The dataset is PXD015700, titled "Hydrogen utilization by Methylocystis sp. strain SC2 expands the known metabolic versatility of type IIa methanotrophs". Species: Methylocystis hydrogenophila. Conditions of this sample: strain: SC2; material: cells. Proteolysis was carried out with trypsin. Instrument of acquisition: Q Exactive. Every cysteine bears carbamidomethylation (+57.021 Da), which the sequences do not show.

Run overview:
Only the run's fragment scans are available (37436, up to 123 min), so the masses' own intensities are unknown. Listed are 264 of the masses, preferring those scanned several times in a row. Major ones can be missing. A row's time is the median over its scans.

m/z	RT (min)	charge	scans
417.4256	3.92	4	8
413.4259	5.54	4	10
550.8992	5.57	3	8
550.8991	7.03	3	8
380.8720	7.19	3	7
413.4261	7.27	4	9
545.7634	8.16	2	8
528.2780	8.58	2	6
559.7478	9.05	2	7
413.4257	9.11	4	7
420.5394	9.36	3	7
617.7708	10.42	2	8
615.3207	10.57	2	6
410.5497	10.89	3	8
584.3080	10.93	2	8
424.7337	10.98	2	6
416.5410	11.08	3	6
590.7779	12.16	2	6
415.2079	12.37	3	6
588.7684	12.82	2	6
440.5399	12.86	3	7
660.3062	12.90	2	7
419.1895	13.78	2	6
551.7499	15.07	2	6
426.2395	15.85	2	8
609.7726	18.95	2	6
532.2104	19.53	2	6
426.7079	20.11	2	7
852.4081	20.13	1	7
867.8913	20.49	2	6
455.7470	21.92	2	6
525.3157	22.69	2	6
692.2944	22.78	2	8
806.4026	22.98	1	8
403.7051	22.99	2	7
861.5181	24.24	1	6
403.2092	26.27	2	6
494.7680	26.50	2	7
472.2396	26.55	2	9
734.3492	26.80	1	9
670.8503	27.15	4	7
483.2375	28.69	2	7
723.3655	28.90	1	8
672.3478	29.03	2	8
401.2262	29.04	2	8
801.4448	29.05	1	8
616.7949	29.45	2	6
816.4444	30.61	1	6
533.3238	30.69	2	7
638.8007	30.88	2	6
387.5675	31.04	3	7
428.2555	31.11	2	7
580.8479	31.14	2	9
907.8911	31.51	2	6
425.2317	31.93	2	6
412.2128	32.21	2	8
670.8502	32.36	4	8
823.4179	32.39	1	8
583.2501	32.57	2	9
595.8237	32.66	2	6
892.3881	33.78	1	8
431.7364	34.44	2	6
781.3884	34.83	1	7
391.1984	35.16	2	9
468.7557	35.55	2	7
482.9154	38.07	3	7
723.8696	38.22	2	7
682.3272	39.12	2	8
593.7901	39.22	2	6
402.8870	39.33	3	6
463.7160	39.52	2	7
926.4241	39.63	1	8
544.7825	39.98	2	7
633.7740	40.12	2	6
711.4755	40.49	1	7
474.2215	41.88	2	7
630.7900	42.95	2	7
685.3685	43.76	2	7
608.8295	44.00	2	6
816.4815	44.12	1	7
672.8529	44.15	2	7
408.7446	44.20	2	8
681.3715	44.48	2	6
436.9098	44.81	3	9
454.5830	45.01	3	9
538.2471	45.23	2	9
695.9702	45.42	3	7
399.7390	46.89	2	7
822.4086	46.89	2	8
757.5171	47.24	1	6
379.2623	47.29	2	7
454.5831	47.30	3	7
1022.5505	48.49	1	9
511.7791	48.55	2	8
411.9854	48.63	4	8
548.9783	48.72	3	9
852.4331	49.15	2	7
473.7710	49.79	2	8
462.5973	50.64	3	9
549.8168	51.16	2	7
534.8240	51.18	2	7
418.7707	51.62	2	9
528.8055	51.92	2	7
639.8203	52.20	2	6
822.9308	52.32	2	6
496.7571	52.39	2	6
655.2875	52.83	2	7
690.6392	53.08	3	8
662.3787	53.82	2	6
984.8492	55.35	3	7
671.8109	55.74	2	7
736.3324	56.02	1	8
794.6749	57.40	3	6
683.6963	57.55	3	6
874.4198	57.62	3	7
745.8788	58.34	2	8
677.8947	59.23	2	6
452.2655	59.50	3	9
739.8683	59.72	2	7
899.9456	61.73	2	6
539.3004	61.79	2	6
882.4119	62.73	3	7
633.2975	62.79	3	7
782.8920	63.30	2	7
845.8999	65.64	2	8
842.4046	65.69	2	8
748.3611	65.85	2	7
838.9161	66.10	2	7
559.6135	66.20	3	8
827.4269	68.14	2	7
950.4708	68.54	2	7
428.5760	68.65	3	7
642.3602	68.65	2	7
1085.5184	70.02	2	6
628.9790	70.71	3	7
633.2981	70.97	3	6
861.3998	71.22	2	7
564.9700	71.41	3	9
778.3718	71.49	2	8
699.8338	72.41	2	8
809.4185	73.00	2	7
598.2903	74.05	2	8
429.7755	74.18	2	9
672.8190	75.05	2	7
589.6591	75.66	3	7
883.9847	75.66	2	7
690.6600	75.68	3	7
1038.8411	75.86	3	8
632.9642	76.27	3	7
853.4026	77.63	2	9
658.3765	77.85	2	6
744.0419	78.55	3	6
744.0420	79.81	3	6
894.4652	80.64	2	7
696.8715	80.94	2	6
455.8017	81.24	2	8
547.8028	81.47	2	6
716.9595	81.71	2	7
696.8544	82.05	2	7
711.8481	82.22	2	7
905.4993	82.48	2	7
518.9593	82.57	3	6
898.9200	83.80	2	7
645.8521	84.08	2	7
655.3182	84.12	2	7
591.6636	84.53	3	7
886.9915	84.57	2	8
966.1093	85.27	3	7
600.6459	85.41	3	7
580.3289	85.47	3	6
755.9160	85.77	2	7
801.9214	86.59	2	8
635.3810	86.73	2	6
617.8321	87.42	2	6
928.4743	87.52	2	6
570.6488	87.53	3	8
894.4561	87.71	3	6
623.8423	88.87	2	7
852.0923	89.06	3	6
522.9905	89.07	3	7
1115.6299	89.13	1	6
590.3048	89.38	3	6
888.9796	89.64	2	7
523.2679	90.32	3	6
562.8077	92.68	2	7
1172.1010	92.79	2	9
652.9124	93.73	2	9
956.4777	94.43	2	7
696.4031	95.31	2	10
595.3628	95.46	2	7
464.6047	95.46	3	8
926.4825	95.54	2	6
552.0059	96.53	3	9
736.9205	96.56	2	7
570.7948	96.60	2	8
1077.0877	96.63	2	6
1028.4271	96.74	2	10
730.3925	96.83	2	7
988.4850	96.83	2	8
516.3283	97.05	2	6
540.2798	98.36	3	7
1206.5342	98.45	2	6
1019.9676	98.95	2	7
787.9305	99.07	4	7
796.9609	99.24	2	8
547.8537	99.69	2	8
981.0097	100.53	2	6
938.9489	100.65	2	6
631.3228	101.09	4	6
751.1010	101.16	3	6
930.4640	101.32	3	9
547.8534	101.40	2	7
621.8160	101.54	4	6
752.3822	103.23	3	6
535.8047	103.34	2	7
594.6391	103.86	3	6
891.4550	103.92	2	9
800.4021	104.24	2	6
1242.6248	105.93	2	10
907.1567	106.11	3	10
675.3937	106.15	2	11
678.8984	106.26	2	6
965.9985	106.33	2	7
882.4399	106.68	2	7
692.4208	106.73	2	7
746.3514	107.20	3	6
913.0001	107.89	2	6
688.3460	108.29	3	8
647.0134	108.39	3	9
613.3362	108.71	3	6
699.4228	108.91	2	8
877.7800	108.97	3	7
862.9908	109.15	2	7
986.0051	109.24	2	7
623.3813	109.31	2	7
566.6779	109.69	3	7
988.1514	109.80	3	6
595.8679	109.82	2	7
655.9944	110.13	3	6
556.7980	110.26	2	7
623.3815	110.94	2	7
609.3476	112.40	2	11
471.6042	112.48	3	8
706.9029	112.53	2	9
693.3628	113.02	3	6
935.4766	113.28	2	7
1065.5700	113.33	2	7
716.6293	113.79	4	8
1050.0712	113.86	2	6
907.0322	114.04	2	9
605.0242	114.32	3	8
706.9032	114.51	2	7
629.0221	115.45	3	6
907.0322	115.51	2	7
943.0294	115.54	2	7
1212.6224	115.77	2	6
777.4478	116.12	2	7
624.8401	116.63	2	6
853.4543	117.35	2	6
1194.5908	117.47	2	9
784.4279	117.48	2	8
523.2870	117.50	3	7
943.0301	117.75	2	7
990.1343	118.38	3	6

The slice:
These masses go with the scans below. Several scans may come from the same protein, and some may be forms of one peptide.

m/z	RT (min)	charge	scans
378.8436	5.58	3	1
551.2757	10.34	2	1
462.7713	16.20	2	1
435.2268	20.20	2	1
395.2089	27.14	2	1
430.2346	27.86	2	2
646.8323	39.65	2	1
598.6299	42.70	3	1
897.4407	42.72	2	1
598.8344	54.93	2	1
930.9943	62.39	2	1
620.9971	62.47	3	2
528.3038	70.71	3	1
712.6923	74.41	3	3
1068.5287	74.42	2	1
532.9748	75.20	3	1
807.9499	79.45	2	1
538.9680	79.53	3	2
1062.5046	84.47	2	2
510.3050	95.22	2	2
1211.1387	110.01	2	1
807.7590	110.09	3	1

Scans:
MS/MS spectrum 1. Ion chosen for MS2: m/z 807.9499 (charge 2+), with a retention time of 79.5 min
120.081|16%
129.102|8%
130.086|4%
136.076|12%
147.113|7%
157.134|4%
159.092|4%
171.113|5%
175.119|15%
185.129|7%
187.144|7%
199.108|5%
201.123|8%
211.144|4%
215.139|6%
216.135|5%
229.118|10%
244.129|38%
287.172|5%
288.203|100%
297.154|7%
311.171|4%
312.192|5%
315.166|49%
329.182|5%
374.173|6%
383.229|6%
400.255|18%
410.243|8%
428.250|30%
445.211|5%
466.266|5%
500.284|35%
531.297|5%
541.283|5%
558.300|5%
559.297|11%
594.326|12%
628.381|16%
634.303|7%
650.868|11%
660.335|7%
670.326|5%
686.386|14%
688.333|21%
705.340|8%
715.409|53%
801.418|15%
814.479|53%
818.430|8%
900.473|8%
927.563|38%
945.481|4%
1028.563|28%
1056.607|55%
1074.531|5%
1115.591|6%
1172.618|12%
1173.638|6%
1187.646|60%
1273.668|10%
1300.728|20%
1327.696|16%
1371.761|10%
First choice: SGVALMEIVSKPDLR
Match confidence: high, 99%
Protein: Aspartyl/glutamyl-tRNA(Asn/Gln) amidotransferase subunit B (gatB, A0A3G8M496, Methylocystis rosea)
Ions assigned: {"175.119": "y1", "288.203": "y2", "500.284": "y4", "628.381": "y5", "715.409": "y6", "814.479": "y7", "927.563": "y8", "1056.607": "y9", "1187.646": "y10", "594.326": "y10++", "1300.728": "y11", "650.868": "y11++", "1371.761": "y12", "686.386": "y12++", "244.129": "b3", "315.166": "b4", "428.250": "b5", "688.333": "b7", "801.418": "b8", "1327.696": "b13", "297.154": "b4-H2O", "410.243": "b5-H2O", "541.283": "b6-H2O", "670.326": "b7-H2O", "216.135": "a3", "287.172": "a4", "400.255": "a5", "660.335": "a7", "157.134": "internal AL-CO", "171.113": "internal VA", "185.129": "internal AL", "374.173": "internal LME", "445.211": "internal ALME"}
Looks chimeric with: LDLTGSPILAGEVSDK/2 at m/z 807.93, with y1 147.113, b2 229.118, y6 634.303, y7 705.340, y8 818.430, y10 1028.563, y11 1115.591, y12 1172.618, y13 1273.668

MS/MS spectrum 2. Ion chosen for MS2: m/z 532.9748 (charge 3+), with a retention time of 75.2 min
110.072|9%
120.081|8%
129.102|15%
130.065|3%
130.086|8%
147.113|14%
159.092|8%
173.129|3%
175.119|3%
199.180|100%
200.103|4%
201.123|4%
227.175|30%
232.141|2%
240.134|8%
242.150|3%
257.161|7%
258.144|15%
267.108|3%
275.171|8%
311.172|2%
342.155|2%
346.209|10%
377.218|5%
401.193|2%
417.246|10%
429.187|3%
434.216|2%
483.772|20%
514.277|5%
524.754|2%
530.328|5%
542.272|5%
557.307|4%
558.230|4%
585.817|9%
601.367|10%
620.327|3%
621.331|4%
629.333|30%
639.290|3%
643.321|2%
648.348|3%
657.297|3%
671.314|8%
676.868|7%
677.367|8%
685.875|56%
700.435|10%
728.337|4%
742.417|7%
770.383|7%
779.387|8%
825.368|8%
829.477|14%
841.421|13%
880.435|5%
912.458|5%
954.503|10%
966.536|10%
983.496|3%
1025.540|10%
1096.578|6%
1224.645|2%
First choice: LILSGFHEVALAAQK
Match confidence: high, 99%
Protein: Ferredoxin--NADP reductase (F7D13_10415, A0ABX6EJ75, Methylocystis rosea)
Ions assigned: {"147.113": "y1", "275.171": "y2", "346.209": "y3", "417.246": "y4", "530.328": "y5", "601.367": "y6", "700.435": "y7", "829.477": "y8", "966.536": "y9", "483.772": "y9++", "557.307": "y10++", "585.817": "y11++", "629.333": "y12++", "685.875": "y13++", "742.417": "y14++", "227.175": "b2", "129.102": "y1-H2O", "130.086": "y1-NH3", "257.161": "y2-H2O", "258.144": "y2-NH3", "1096.578": "y10-NH3", "620.327": "y12-H2O++", "676.868": "y13-H2O++", "677.367": "y13-NH3++", "199.180": "a2", "173.129": "internal LS-CO", "200.103": "internal AQ", "201.123": "internal LS", "267.108": "internal HE", "342.155": "internal GFH", "429.187": "internal SGFH", "110.072": "immonium H", "120.081": "immonium F"}

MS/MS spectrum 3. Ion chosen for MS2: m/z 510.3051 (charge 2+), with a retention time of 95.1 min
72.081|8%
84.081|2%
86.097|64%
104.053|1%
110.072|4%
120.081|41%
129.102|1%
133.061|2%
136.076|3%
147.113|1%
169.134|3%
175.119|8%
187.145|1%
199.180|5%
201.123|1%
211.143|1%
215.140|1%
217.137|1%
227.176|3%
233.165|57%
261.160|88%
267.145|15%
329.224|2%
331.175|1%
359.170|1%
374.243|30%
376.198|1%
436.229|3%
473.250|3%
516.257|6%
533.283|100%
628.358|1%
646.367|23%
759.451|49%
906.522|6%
First choice: LFLLPGGFR
Match confidence: medium, 75%
Alternatives: LFLIPGGFR (very low, 20%)
Protein: histidine kinase (F7D13_03815, A0ABX6EGY3, Methylocystis rosea)
Ions assigned, assuming the first: {"175.119": "y1", "436.229": "y4", "533.283": "y5", "267.145": "y5++", "646.367": "y6", "759.451": "y7", "906.522": "y8", "261.160": "b2", "374.243": "b3", "516.257": "y5-NH3", "233.165": "a2", "199.180": "internal LL-CO", "211.143": "internal LP", "227.176": "internal LL", "359.170": "internal PGGF", "86.097": "immonium L/I", "120.081": "immonium F"}

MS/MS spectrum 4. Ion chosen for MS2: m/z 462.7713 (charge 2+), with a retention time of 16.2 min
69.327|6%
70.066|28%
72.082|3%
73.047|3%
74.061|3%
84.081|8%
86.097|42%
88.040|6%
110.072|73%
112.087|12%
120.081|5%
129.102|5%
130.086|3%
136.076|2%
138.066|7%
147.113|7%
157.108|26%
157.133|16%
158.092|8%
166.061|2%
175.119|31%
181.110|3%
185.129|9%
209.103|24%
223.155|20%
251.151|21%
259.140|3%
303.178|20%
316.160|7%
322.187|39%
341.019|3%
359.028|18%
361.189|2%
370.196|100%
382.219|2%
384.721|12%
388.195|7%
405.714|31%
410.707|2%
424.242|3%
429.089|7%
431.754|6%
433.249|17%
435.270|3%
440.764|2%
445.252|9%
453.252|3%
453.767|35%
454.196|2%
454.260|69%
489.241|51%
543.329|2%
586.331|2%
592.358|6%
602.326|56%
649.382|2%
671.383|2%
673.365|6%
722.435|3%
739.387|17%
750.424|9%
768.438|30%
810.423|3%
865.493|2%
First choice: RPGAPLGTR
Match confidence: fairly high, 90%
Protein: Aspartyl/glutamyl-tRNA(Asn/Gln) amidotransferase subunit B (gatB, A0A3G8M496, Methylocystis rosea)
Ions assigned: {"175.119": "y1", "543.329": "y5", "671.383": "y7", "768.438": "y8", "384.721": "y8++", "382.219": "b4", "592.358": "b6", "649.382": "b7", "750.424": "b8", "157.108": "y1-H2O", "158.092": "y1-NH3", "259.140": "y2-NH3", "316.160": "y3-NH3", "722.435": "a8", "453.767": "prec-H2O++", "454.260": "prec-NH3++", "70.066": "immonium P", "74.061": "immonium T", "86.097": "immonium L/I", "112.087": "immonium R-NH3"}
Looks chimeric with: IAHLGEQR/2 at m/z 462.26, with b2 185.129, y2 303.178, b3 322.187, b4 435.270, y4 489.241, y5 602.326, y6 739.387, y7 810.423

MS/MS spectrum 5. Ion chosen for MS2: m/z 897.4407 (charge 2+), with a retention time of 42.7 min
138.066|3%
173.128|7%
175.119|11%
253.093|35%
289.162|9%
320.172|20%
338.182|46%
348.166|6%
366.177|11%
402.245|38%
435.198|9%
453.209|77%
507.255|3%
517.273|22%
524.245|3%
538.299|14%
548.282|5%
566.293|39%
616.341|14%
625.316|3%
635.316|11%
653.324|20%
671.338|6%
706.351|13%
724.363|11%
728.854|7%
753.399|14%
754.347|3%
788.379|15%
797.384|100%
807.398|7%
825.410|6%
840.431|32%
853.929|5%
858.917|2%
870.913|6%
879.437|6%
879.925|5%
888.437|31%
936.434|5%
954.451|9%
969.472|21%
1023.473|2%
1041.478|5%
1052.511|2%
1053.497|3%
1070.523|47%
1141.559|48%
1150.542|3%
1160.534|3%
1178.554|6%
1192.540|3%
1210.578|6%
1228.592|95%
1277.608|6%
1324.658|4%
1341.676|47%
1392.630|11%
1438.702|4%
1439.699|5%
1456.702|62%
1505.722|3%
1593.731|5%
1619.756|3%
First choice: SLHDLSATESHVDLNR
Match confidence: high, 99%
Protein: Aspartyl/glutamyl-tRNA(Asn/Gln) amidotransferase subunit B (gatB, A0A3G8M496, Methylocystis rosea)
Ions assigned: {"175.119": "y1", "289.162": "y2", "402.245": "y3", "517.273": "y4", "616.341": "y5", "753.399": "y6", "840.431": "y7", "969.472": "y8", "1070.523": "y9", "1141.559": "y10", "1228.592": "y11", "1341.676": "y12", "671.338": "y12++", "1456.702": "y13", "728.854": "y13++", "797.384": "y14++", "853.929": "y15++", "338.182": "b3", "453.209": "b4", "566.293": "b5", "653.324": "b6", "724.363": "b7", "825.410": "b8", "954.451": "b9", "1041.478": "b10", "1277.608": "b12", "1392.630": "b13", "1505.722": "b14", "1619.756": "b15", "1052.511": "y9-H2O", "1053.497": "y9-NH3", "1210.578": "y11-H2O", "1324.658": "y12-NH3", "1438.702": "y13-H2O", "788.379": "y14-H2O++", "320.172": "b3-H2O", "435.198": "b4-H2O", "548.282": "b5-H2O", "635.316": "b6-H2O", "706.351": "b7-H2O", "807.398": "b8-H2O", "936.434": "b9-H2O", "1023.473": "b10-H2O", "1160.534": "b11-H2O", "173.128": "a2", "538.299": "a5", "888.437": "prec-H2O++", "253.093": "internal HD", "366.177": "internal LHD", "1439.699": "y13-H2O 13C"}

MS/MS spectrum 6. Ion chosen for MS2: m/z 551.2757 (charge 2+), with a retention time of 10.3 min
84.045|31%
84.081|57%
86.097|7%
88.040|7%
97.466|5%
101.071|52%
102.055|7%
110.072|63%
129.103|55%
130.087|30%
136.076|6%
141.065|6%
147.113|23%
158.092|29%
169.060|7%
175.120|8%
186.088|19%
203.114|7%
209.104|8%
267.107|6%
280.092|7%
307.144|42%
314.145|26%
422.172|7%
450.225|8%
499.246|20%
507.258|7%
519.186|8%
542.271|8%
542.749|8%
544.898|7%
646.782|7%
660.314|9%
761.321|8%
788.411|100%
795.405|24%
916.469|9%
First choice: unidentified

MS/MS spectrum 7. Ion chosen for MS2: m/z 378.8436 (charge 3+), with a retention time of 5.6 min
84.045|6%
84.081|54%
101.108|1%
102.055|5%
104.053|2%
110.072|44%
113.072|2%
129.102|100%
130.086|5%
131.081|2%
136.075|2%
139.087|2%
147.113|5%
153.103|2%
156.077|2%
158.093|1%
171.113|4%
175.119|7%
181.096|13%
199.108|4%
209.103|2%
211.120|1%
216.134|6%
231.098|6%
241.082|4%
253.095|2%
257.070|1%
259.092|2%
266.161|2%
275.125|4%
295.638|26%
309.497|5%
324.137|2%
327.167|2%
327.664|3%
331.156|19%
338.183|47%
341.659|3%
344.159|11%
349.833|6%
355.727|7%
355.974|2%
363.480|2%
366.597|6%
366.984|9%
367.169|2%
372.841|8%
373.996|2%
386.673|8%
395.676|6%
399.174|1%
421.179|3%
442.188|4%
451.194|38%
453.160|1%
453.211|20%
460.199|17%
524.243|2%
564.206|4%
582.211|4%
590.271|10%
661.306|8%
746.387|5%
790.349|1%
First choice: SKEEAHDYR
Match confidence: high, 99%
Protein: Aspartyl/glutamyl-tRNA(Asn/Gln) amidotransferase subunit B (gatB, A0A3G8M496, Methylocystis rosea)
Ions assigned: {"175.119": "y1", "338.183": "y2", "453.211": "y3", "590.271": "y4", "295.638": "y4++", "661.306": "y5", "331.156": "y5++", "790.349": "y6", "395.676": "y6++", "460.199": "y7++", "524.243": "y8++", "349.833": "y8+++", "216.134": "b2", "341.659": "b6++", "399.174": "b7++", "158.093": "y1-NH3", "386.673": "y6-H2O++", "451.194": "y7-H2O++", "199.108": "b2-NH3", "327.167": "b3-H2O", "372.841": "prec-H2O+++", "209.103": "internal AH", "231.098": "internal EE-CO", "241.082": "internal EE-H2O", "253.095": "internal HD", "259.092": "internal EE", "84.045": "immonium E-H2O", "84.081": "immonium K-NH3", "101.108": "immonium K", "102.055": "immonium E", "110.072": "immonium H", "136.075": "immonium Y"}

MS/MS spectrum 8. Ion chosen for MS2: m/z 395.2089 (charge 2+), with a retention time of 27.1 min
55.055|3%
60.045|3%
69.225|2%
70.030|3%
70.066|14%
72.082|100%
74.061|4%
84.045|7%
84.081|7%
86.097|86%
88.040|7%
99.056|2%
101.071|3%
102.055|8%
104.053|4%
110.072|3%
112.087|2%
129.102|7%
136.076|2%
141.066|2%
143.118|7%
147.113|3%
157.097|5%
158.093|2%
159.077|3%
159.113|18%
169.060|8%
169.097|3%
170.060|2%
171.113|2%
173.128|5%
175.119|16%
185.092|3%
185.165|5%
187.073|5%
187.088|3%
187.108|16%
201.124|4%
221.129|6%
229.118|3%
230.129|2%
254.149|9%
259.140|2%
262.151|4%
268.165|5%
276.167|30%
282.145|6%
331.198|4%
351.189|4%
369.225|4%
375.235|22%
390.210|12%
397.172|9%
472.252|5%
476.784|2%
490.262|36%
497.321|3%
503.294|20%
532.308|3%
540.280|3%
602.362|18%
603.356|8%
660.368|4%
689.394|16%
First choice: EGLDVTR
Match confidence: high, 98%
Protein: Aspartyl/glutamyl-tRNA(Asn/Gln) amidotransferase subunit B (gatB, A0A3G8M496, Methylocystis rosea)
Ions assigned: {"175.119": "y1", "276.167": "y2", "375.235": "y3", "490.262": "y4", "660.368": "y6", "187.073": "b2", "158.093": "y1-NH3", "259.140": "y2-NH3", "472.252": "y4-H2O", "169.060": "b2-H2O", "282.145": "b3-H2O", "397.172": "b4-H2O", "102.055": "a1", "159.077": "a2", "143.118": "internal GL-CO", "171.113": "internal GL", "173.128": "internal VT-CO", "201.124": "internal VT", "229.118": "internal LD", "72.082": "immonium V", "74.061": "immonium T", "84.045": "immonium E-H2O", "86.097": "immonium L/I", "88.040": "immonium D", "112.087": "immonium R-NH3"}
Looks chimeric with: VSVLQSR/2 at m/z 394.73, with b2 187.108, y2 262.151, y3 390.210, y4 503.294, y5 602.362, y6 689.394

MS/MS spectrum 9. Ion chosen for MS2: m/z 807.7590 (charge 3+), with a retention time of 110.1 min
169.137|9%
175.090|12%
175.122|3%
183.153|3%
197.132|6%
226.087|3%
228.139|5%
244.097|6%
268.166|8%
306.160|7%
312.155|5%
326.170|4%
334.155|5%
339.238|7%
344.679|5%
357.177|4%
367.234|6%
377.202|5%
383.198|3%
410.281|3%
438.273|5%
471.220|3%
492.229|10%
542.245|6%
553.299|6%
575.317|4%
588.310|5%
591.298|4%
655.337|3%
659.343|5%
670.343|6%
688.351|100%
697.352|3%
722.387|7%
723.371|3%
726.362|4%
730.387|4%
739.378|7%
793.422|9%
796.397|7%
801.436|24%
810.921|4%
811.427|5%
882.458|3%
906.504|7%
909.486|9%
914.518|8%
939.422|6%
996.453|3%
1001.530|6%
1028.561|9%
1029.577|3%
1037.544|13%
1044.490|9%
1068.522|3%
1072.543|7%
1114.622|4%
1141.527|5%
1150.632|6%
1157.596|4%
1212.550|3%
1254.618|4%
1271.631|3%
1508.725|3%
First choice: LGPVADWGLQLNENLIPVDTEK
Match confidence: high, 99%
Protein: Ferredoxin--NADP reductase (F7D13_10415, A0ABX6EJ75, Methylocystis rosea)
Ions assigned: {"377.202": "y3", "492.229": "y4", "591.298": "y5", "688.351": "y6", "344.679": "y6++", "801.436": "y7", "914.518": "y8", "1028.561": "y9", "1157.596": "y10", "268.166": "b3", "367.234": "b4", "438.273": "b5", "553.299": "b6", "739.378": "b7", "796.397": "b8", "909.486": "b9", "1037.544": "b10", "1150.632": "b11", "670.343": "y6-H2O", "1254.618": "y11-NH3", "339.238": "a4", "312.155": "internal PVD", "357.177": "internal LNE", "471.220": "internal LNEN", "542.245": "internal PVDTE"}

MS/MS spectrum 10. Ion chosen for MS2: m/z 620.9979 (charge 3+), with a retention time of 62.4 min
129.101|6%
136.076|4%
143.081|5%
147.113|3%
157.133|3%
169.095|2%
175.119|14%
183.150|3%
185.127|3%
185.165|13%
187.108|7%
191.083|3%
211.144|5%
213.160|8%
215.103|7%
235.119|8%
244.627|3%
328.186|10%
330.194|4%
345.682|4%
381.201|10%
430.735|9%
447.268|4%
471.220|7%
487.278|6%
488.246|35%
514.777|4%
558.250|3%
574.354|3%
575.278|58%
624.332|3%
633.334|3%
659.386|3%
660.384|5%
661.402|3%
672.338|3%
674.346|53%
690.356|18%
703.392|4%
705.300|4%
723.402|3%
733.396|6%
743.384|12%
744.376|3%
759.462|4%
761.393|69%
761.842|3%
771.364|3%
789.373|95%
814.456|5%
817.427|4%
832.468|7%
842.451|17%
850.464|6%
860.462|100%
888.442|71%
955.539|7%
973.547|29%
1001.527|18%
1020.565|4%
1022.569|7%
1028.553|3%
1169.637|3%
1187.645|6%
First choice: HPIVGEGAVIVDVSPSER
Match confidence: high, 99%
Protein: Aspartyl/glutamyl-tRNA(Asn/Gln) amidotransferase subunit B (gatB, A0A3G8M496, Methylocystis rosea)
Ions assigned: {"175.119": "y1", "488.246": "y4", "244.627": "y4++", "575.278": "y5", "674.346": "y6", "789.373": "y7", "888.442": "y8", "1001.527": "y9", "235.119": "b2", "447.268": "b4", "633.334": "b6", "690.356": "b7", "345.682": "b7++", "761.393": "b8", "381.201": "b8++", "860.462": "b9", "430.735": "b9++", "973.547": "b10", "487.278": "b10++", "1187.645": "b12", "471.220": "y4-NH3", "558.250": "y5-NH3", "771.364": "y7-H2O", "330.194": "b3-H2O", "743.384": "b8-H2O", "842.451": "b9-H2O", "955.539": "b10-H2O", "1169.637": "b12-H2O", "733.396": "a8", "832.468": "a9", "183.150": "internal PI-CO", "185.165": "internal IV-CO", "187.108": "internal VS", "211.144": "internal PI", "213.160": "internal IV", "215.103": "internal VD", "328.186": "internal IVD"}

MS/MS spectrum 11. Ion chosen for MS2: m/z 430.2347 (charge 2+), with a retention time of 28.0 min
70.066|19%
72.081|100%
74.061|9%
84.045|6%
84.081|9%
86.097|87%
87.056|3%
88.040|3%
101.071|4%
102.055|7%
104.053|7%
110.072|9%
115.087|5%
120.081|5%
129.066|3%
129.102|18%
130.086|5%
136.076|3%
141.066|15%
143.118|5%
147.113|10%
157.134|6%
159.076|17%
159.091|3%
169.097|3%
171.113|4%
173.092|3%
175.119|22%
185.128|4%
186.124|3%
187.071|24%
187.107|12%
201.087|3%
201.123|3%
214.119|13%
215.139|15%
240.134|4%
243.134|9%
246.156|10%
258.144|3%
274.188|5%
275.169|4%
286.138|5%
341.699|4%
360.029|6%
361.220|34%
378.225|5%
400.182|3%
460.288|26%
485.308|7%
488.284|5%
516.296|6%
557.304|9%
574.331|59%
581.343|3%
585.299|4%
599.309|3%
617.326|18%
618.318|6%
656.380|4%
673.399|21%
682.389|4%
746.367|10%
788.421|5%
First choice: ADVNVSVR
Match confidence: high, 99%
Protein: Aspartyl/glutamyl-tRNA(Asn/Gln) amidotransferase subunit B (gatB, A0A3G8M496, Methylocystis rosea)
Ions assigned: {"175.119": "y1", "274.188": "y2", "361.220": "y3", "460.288": "y4", "574.331": "y5", "673.399": "y6", "788.421": "y7", "187.071": "b2", "286.138": "b3", "400.182": "b4", "557.304": "y5-NH3", "159.076": "a2", "258.144": "a3", "169.097": "internal VS-H2O", "186.124": "internal VN-CO", "187.107": "internal VS", "214.119": "internal VN", "72.081": "immonium V", "87.056": "immonium N", "88.040": "immonium D"}

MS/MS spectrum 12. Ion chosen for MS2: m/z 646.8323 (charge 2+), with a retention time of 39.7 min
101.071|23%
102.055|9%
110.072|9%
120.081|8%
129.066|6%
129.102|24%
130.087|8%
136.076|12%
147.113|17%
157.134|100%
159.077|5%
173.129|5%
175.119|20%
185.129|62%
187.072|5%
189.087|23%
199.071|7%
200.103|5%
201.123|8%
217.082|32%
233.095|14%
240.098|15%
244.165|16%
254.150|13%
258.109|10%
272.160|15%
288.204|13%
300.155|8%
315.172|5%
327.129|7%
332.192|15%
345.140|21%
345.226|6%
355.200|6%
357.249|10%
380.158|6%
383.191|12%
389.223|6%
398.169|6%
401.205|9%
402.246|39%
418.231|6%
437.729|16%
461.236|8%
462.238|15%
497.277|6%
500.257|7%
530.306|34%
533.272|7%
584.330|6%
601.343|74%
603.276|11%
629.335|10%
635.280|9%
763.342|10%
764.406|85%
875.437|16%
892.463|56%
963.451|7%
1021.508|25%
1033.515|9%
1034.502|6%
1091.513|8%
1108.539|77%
First choice: ALSEQYAQGGLR
Match confidence: high, 99%
Protein: histidine kinase (F7D13_03815, A0ABX6EGY3, Methylocystis rosea)
Ions assigned: {"175.119": "y1", "288.204": "y2", "345.226": "y3", "402.246": "y4", "530.306": "y5", "601.343": "y6", "764.406": "y7", "892.463": "y8", "1021.508": "y9", "1108.539": "y10", "185.129": "b2", "272.160": "b3", "401.205": "b4", "875.437": "y8-NH3", "1091.513": "y10-NH3", "254.150": "b3-H2O", "383.191": "b4-H2O", "157.134": "a2", "244.165": "a3", "173.129": "internal LS-CO", "189.087": "internal SE-CO", "199.071": "internal SE-H2O", "200.103": "internal AQ", "201.123": "internal LS", "217.082": "internal SE", "240.098": "internal EQ-H2O", "258.109": "internal EQ", "327.129": "internal SEQ-H2O", "345.140": "internal SEQ", "101.071": "immonium Q", "102.055": "immonium E", "136.076": "immonium Y"}

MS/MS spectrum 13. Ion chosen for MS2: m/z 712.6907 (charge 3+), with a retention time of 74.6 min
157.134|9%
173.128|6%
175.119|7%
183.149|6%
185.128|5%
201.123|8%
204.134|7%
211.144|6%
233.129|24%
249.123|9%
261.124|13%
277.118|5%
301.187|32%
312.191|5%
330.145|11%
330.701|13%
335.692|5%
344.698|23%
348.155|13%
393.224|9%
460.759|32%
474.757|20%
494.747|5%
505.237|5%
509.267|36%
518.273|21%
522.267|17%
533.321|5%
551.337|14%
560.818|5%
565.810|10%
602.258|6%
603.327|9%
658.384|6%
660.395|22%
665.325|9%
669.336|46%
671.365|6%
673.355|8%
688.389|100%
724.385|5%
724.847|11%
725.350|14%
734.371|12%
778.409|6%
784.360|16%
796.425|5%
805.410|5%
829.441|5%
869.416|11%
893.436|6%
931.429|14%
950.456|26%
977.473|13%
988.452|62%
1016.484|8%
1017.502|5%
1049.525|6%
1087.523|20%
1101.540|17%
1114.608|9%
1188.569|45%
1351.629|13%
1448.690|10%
First choice: FETSHPGIFAVGDINSYPGK
Match confidence: fairly high, 90%
Protein: Ferredoxin--NADP reductase (F7D13_10415, A0ABX6EJ75, Methylocystis rosea)
Ions assigned: {"204.134": "y2", "301.187": "y3", "665.325": "y6", "778.409": "y7", "893.436": "y8", "950.456": "y9", "1049.525": "y10", "277.118": "b2", "602.258": "b5", "869.416": "b8", "1016.484": "b9", "1087.523": "b10", "249.123": "a2"}

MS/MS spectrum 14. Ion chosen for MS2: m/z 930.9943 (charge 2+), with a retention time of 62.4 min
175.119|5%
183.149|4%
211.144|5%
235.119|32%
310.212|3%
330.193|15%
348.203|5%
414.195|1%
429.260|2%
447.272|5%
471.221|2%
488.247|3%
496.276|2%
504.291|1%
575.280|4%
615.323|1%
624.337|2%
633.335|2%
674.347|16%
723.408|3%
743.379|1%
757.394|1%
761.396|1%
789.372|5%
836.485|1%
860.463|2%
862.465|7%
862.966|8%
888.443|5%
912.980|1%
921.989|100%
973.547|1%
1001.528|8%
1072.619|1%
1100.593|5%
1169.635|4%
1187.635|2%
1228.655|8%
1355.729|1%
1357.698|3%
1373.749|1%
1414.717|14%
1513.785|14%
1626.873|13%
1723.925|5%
The same neutral mass as scan 10, in a different charge state and at about the same time. Shared peaks include scan 10's b12, y1, y4, y5, y6, y7, y8 and y9.
First choice: HPIVGEGAVIVDVSPSER
Match confidence: high, 99%
Protein: Aspartyl/glutamyl-tRNA(Asn/Gln) amidotransferase subunit B (gatB, A0A3G8M496, Methylocystis rosea)
Ions assigned: {"175.119": "y1", "488.247": "y4", "575.280": "y5", "674.347": "y6", "789.372": "y7", "888.443": "y8", "1001.528": "y9", "1100.593": "y10", "1228.655": "y12", "1357.698": "y13", "1414.717": "y14", "1513.785": "y15", "757.394": "y15++", "1626.873": "y16", "1723.925": "y17", "862.465": "y17++", "235.119": "b2", "348.203": "b3", "447.272": "b4", "504.291": "b5", "633.335": "b6", "761.396": "b8", "860.463": "b9", "973.547": "b10", "1072.619": "b11", "1187.635": "b12", "1373.749": "b14", "471.221": "y4-NH3", "330.193": "b3-H2O", "429.260": "b4-H2O", "615.323": "b6-H2O", "743.379": "b8-H2O", "1169.635": "b12-H2O", "1355.729": "b14-H2O", "921.989": "prec-H2O++", "183.149": "internal PI-CO", "211.144": "internal PI", "310.212": "internal PIV", "496.276": "internal PIVGE", "862.966": "y17++ 13C"}

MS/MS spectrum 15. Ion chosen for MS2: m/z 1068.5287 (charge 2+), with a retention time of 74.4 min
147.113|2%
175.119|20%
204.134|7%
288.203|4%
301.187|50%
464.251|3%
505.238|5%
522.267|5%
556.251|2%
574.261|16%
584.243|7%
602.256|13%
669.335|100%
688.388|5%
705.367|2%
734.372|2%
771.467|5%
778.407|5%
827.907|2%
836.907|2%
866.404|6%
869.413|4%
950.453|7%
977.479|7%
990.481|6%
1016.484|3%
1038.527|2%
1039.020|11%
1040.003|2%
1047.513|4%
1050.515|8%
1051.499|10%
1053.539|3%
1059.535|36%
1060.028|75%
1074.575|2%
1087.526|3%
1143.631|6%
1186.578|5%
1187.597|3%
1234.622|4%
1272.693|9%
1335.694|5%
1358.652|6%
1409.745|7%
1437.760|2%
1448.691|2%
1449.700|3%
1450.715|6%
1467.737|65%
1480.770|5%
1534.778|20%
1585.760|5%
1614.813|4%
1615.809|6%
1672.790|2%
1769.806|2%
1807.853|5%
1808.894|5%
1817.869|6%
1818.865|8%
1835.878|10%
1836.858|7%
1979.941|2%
Same neutral mass as scan 13, at another charge and at about the same time. The peaks in common include scan 13's b5, b8, b9, b10, y2, y3, y7 and y9.
First choice: FETSHPGIFAVGDINSYPGK
Match confidence: fairly high, 90%
Protein: Ferredoxin--NADP reductase (F7D13_10415, A0ABX6EJ75, Methylocystis rosea)
Ions assigned: {"147.113": "y1", "204.134": "y2", "301.187": "y3", "464.251": "y4", "778.407": "y7", "950.453": "y9", "1437.760": "y14", "1534.778": "y15", "602.256": "b5", "869.413": "b8", "1016.484": "b9", "1087.526": "b10", "1186.578": "b11", "1358.652": "b13", "1585.760": "b15", "1672.790": "b16", "836.907": "b16++", "1835.878": "b17", "584.243": "b5-H2O", "827.907": "b16-H2O++", "1817.869": "b17-H2O", "574.261": "a5", "1807.853": "a17", "1059.535": "prec-H2O++", "1060.028": "prec-NH3++", "1818.865": "b17-H2O 13C"}

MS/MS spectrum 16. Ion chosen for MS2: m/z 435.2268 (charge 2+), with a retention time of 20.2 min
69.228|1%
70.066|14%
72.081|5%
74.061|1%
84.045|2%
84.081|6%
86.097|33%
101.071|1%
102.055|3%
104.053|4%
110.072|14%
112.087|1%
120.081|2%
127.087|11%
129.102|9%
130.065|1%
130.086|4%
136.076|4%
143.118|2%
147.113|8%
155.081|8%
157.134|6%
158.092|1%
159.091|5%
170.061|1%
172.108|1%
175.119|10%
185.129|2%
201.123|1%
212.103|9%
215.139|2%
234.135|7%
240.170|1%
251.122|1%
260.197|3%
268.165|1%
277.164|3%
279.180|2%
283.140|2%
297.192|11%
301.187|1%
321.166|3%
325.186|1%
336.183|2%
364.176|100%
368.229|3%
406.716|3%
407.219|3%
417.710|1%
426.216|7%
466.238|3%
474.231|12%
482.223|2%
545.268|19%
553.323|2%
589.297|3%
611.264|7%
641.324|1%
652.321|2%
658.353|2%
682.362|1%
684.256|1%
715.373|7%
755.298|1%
First choice: GPGIAPSDR
Match confidence: high, 99%
Protein: histidine kinase (F7D13_03815, A0ABX6EGY3, Methylocystis rosea)
Ions assigned: {"175.119": "y1", "474.231": "y4", "545.268": "y5", "658.353": "y6", "715.373": "y7", "406.716": "y8++", "155.081": "b2", "212.103": "b3", "325.186": "b4", "158.092": "y1-NH3", "641.324": "y6-NH3", "321.166": "y6-NH3++", "127.087": "a2", "297.192": "a4", "268.165": "internal PGI", "70.066": "immonium P", "86.097": "immonium L/I", "112.087": "immonium R-NH3", "407.219": "y8++ 13C"}

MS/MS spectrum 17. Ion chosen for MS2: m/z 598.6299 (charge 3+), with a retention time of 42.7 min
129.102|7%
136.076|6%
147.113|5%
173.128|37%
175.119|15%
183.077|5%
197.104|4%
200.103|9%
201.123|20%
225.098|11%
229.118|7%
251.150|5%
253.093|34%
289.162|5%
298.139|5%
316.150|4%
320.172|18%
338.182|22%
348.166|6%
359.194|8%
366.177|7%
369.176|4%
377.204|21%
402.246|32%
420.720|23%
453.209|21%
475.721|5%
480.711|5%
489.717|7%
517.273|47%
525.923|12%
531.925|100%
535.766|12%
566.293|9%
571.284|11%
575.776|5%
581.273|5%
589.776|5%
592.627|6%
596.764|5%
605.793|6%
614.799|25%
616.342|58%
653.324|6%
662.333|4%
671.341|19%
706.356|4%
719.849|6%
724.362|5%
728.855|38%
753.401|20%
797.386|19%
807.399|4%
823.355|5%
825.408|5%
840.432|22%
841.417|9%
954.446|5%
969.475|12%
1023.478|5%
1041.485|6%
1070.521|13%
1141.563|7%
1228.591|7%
Same neutral mass as scan 5, at another charge and at about the same time. Recurring here: that scan's y7, y8, y9, y10, y11, y12++, y13++ and y14++.
First choice: SLHDLSATESHVDLNR
Match confidence: high, 99%
Protein: Aspartyl/glutamyl-tRNA(Asn/Gln) amidotransferase subunit B (gatB, A0A3G8M496, Methylocystis rosea)
Ions assigned: {"175.119": "y1", "289.162": "y2", "402.246": "y3", "517.273": "y4", "616.342": "y5", "753.401": "y6", "377.204": "y6++", "840.432": "y7", "420.720": "y7++", "969.475": "y8", "1070.521": "y9", "535.766": "y9++", "1141.563": "y10", "571.284": "y10++", "1228.591": "y11", "614.799": "y11++", "671.341": "y12++", "728.855": "y13++", "797.386": "y14++", "531.925": "y14+++", "201.123": "b2", "338.182": "b3", "453.209": "b4", "566.293": "b5", "653.324": "b6", "724.362": "b7", "825.408": "b8", "954.446": "b9", "1041.485": "b10", "589.776": "b11++", "605.793": "y11-H2O++", "662.333": "y12-H2O++", "719.849": "y13-H2O++", "320.172": "b3-H2O", "706.356": "b7-H2O", "807.399": "b8-H2O", "1023.478": "b10-H2O", "173.128": "a2", "592.627": "prec-H2O+++", "197.104": "internal SH-CO", "225.098": "internal SH", "229.118": "internal DL", "251.150": "internal LH", "253.093": "internal HD", "298.139": "internal DLS-H2O", "316.150": "internal DLS", "366.177": "internal LHD"}

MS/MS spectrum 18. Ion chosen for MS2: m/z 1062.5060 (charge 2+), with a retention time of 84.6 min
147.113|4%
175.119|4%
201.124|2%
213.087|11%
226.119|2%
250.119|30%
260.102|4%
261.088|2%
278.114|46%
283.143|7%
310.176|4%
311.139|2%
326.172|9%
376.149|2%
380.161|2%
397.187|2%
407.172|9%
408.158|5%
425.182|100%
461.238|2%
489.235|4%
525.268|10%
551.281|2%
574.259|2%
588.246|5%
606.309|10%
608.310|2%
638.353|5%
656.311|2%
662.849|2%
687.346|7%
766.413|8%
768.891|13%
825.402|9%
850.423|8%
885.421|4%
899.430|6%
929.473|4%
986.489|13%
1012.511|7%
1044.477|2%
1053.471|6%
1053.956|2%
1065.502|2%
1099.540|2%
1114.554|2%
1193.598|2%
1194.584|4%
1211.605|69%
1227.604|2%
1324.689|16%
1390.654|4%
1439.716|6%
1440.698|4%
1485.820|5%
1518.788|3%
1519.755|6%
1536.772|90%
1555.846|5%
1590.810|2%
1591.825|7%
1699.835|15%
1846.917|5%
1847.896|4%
First choice: NYFYPDLPQGYQISQYK
Match confidence: high, 99%
Protein: Aspartyl/glutamyl-tRNA(Asn/Gln) amidotransferase subunit B (gatB, A0A3G8M496, Methylocystis rosea)
Ions assigned: {"147.113": "y1", "310.176": "y2", "525.268": "y4", "638.353": "y5", "766.413": "y6", "929.473": "y7", "986.489": "y8", "1114.554": "y9", "1211.605": "y10", "606.309": "y10++", "1324.689": "y11", "662.849": "y11++", "1439.716": "y12", "1536.772": "y13", "768.891": "y13++", "1699.835": "y14", "850.423": "y14++", "1846.917": "y15", "278.114": "b2", "425.182": "b3", "588.246": "b4", "1193.598": "y10-H2O", "1194.584": "y10-NH3", "1519.755": "y13-NH3", "260.102": "b2-H2O", "261.088": "b2-NH3", "407.172": "b3-H2O", "408.158": "b3-NH3", "250.119": "a2", "397.187": "a3", "201.124": "internal IS", "213.087": "internal PD", "226.119": "internal PQ", "283.143": "internal YF-CO", "311.139": "internal YF", "326.172": "internal PDL", "376.149": "internal YPD", "489.235": "internal YPDL", "551.281": "internal PDLPQ", "574.259": "internal PQGYQ", "687.346": "internal PQGYQI"}

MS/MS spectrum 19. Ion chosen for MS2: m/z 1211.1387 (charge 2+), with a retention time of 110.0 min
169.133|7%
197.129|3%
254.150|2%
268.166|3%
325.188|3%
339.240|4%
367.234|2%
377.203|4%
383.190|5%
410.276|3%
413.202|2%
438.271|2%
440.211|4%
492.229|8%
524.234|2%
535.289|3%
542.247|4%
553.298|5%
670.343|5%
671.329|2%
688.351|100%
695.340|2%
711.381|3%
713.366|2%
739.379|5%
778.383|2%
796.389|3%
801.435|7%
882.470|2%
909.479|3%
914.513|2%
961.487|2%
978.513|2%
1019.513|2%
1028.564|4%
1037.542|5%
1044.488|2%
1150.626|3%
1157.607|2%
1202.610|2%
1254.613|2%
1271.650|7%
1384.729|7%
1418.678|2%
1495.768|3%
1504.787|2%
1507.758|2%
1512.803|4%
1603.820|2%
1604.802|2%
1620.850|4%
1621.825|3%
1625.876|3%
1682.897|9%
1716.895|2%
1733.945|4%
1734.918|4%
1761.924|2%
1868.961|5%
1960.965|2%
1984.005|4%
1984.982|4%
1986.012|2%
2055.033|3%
The same neutral mass as scan 9, at another charge and at about the same time. The peaks in common include that scan's b11, y3, y4, y6, y7, y8, y9 and y10.
First choice: LGPVADWGLQLNENLIPVDTEK
Match confidence: high, 99%
Protein: Ferredoxin--NADP reductase (F7D13_10415, A0ABX6EJ75, Methylocystis rosea)
Ions assigned: {"377.203": "y3", "492.229": "y4", "688.351": "y6", "801.435": "y7", "914.513": "y8", "1028.564": "y9", "1157.607": "y10", "1271.650": "y11", "1384.729": "y12", "1512.803": "y13", "1625.876": "y14", "1682.897": "y15", "1868.961": "y16", "1984.005": "y17", "2055.033": "y18", "268.166": "b3", "367.234": "b4", "438.271": "b5", "553.298": "b6", "739.379": "b7", "796.389": "b8", "909.479": "b9", "1037.542": "b10", "1150.626": "b11", "1507.758": "b14", "1620.850": "b15", "670.343": "y6-H2O", "671.329": "y6-NH3", "1254.613": "y11-NH3", "1495.768": "y13-NH3", "535.289": "b6-H2O", "778.383": "b8-H2O", "1603.820": "b15-NH3", "1716.895": "b16-NH3", "339.240": "a4", "410.276": "a5", "711.381": "a7", "1202.610": "prec-NH3++", "169.133": "internal PV-CO", "197.129": "internal PV", "254.150": "internal GPV", "325.188": "internal GPVA", "383.190": "internal PVAD", "413.202": "internal PVDT", "542.247": "internal PVDTE"}

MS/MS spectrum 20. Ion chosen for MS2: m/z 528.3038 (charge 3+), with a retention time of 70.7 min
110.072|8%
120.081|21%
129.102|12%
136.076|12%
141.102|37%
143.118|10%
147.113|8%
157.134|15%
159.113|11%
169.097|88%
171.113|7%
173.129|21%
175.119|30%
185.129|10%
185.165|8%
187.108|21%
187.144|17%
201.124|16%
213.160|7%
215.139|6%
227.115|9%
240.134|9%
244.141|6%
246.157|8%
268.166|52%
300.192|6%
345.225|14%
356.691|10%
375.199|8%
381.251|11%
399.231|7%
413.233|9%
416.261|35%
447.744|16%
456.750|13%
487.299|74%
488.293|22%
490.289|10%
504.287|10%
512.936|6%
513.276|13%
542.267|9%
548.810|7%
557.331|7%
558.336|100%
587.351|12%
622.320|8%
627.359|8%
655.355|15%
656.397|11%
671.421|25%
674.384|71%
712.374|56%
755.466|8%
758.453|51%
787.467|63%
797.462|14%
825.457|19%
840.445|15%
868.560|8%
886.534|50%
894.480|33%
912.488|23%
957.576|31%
First choice: SRPGSGLGLSLAAAVAR
Match confidence: high, 99%
Protein: histidine kinase (F7D13_03815, A0ABX6EGY3, Methylocystis rosea)
Ions assigned: {"175.119": "y1", "246.157": "y2", "345.225": "y3", "416.261": "y4", "487.299": "y5", "558.336": "y6", "671.421": "y7", "758.453": "y8", "244.141": "b2", "542.267": "b6", "655.355": "b7", "712.374": "b8", "356.691": "b8++", "825.457": "b9", "413.233": "b9++", "912.488": "b10", "456.750": "b10++", "548.810": "b12++", "227.115": "b2-NH3", "894.480": "b10-H2O", "447.744": "b10-H2O++", "504.287": "b11-H2O++", "627.359": "a7", "797.462": "a9", "143.118": "internal GL-CO", "157.134": "internal LA-CO", "171.113": "internal GL", "173.129": "internal LS-CO", "185.129": "internal LA", "201.124": "internal LS"}

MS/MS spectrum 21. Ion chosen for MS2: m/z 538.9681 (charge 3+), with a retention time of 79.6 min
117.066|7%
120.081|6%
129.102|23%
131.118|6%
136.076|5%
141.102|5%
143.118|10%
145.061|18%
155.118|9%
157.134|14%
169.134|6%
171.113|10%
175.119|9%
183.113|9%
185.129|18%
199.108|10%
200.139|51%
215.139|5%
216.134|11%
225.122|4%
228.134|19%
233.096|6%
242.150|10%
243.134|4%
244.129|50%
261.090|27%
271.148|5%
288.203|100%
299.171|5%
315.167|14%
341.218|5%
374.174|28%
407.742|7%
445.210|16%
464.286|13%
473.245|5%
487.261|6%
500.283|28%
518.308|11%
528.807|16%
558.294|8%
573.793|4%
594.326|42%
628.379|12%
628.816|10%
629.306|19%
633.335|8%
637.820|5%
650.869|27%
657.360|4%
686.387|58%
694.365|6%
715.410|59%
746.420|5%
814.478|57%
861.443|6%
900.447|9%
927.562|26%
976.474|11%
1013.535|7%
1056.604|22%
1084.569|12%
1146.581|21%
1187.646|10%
The same neutral mass as scan 1, at another charge and at about the same time. Shared peaks include scan 1's y6, y7, y8, y9, y10, y10++, y11++ and y12++.
First choice: SGVALMEIVSKPDLR
Match confidence: high, 99%
Protein: Aspartyl/glutamyl-tRNA(Asn/Gln) amidotransferase subunit B (gatB, A0A3G8M496, Methylocystis rosea)
Ions assigned: {"175.119": "y1", "288.203": "y2", "500.283": "y4", "628.379": "y5", "715.410": "y6", "814.478": "y7", "407.742": "y7++", "927.562": "y8", "464.286": "y8++", "1056.604": "y9", "528.807": "y9++", "1187.646": "y10", "594.326": "y10++", "650.869": "y11++", "686.387": "y12++", "145.061": "b2", "244.129": "b3", "315.167": "b4", "117.066": "a2", "216.134": "a3", "143.118": "internal VA-CO", "157.134": "internal AL-CO", "171.113": "internal VA", "185.129": "internal AL", "215.139": "internal EI-CO", "225.122": "internal EI-H2O", "228.134": "internal GVA", "233.096": "internal ME-CO", "243.134": "internal EI", "261.090": "internal ME", "341.218": "internal GVAL", "374.174": "internal LME", "445.210": "internal ALME", "473.245": "internal MEIV", "487.261": "internal LMEI"}

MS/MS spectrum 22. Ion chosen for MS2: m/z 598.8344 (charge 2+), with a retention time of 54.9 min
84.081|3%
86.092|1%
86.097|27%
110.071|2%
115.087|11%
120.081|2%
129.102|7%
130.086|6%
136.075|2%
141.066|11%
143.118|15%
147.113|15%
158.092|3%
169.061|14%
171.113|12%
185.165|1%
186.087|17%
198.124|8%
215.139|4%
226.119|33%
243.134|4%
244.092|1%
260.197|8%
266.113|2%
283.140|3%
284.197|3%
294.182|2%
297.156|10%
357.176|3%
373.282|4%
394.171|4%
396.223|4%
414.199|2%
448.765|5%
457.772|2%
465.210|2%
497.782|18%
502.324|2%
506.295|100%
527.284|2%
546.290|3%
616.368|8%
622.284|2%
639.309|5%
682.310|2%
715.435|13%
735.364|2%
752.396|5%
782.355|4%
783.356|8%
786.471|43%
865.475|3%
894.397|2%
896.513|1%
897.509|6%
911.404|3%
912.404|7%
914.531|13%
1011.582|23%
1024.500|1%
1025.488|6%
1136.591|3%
First choice: no reliable match

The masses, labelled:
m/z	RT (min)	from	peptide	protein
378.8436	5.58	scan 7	SKEEAHDYR	gatB
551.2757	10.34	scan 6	no label	-
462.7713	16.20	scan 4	RPGAPLGTR	gatB
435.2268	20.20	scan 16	GPGIAPSDR	histidine kinase (A0ABX6EGY3)
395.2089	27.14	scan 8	EGLDVTR	gatB
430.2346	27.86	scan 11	ADVNVSVR	gatB
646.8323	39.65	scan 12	ALSEQYAQGGLR	histidine kinase (A0ABX6EGY3)
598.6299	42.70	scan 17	SLHDLSATESHVDLNR	gatB
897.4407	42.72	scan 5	SLHDLSATESHVDLNR	gatB
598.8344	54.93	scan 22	no label	-
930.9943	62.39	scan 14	HPIVGEGAVIVDVSPSER	gatB
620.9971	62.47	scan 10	HPIVGEGAVIVDVSPSER	gatB
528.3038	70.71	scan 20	SRPGSGLGLSLAAAVAR	histidine kinase (A0ABX6EGY3)
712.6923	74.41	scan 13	FETSHPGIFAVGDINSYPGK	Ferredoxin--NADP reductase (A0ABX6EJ75)
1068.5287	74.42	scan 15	FETSHPGIFAVGDINSYPGK	Ferredoxin--NADP reductase (A0ABX6EJ75)
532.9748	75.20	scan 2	LILSGFHEVALAAQK	Ferredoxin--NADP reductase (A0ABX6EJ75)
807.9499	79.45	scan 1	SGVALMEIVSKPDLR	gatB
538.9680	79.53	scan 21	SGVALMEIVSKPDLR	gatB
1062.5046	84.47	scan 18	NYFYPDLPQGYQISQYK	gatB
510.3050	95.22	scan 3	LFLLPGGFR (I or L uncertain)	histidine kinase (A0ABX6EGY3)
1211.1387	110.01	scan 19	LGPVADWGLQLNENLIPVDTEK	Ferredoxin--NADP reductase (A0ABX6EJ75)
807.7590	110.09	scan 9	LGPVADWGLQLNENLIPVDTEK	Ferredoxin--NADP reductase (A0ABX6EJ75)

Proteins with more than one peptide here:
- Scans 1, 4, 5, 7, 8, 10, 11, 14, 17, 18 and 21: 8 peptides of Aspartyl/glutamyl-tRNA(Asn/Gln) amidotransferase subunit B (gatB, A0A3G8M496, Methylocystis rosea). These scans cover residues 95-129, 146-176, 209-225, 277-285 and 371-377 of its 489 residues.
- Scans 2, 9, 13, 15 and 19: 3 peptides of Ferredoxin--NADP reductase (F7D13_10415, A0ABX6EJ75, Methylocystis rosea). These scans cover residues 262-303 and 306-320 of its 349 residues.
- Scans 3, 12, 16 and 20: 4 peptides of histidine kinase (F7D13_03815, A0ABX6EGY3, Methylocystis rosea). These scans cover residues 56-67, 133-141, 394-402 and 417-433 of its 470 residues.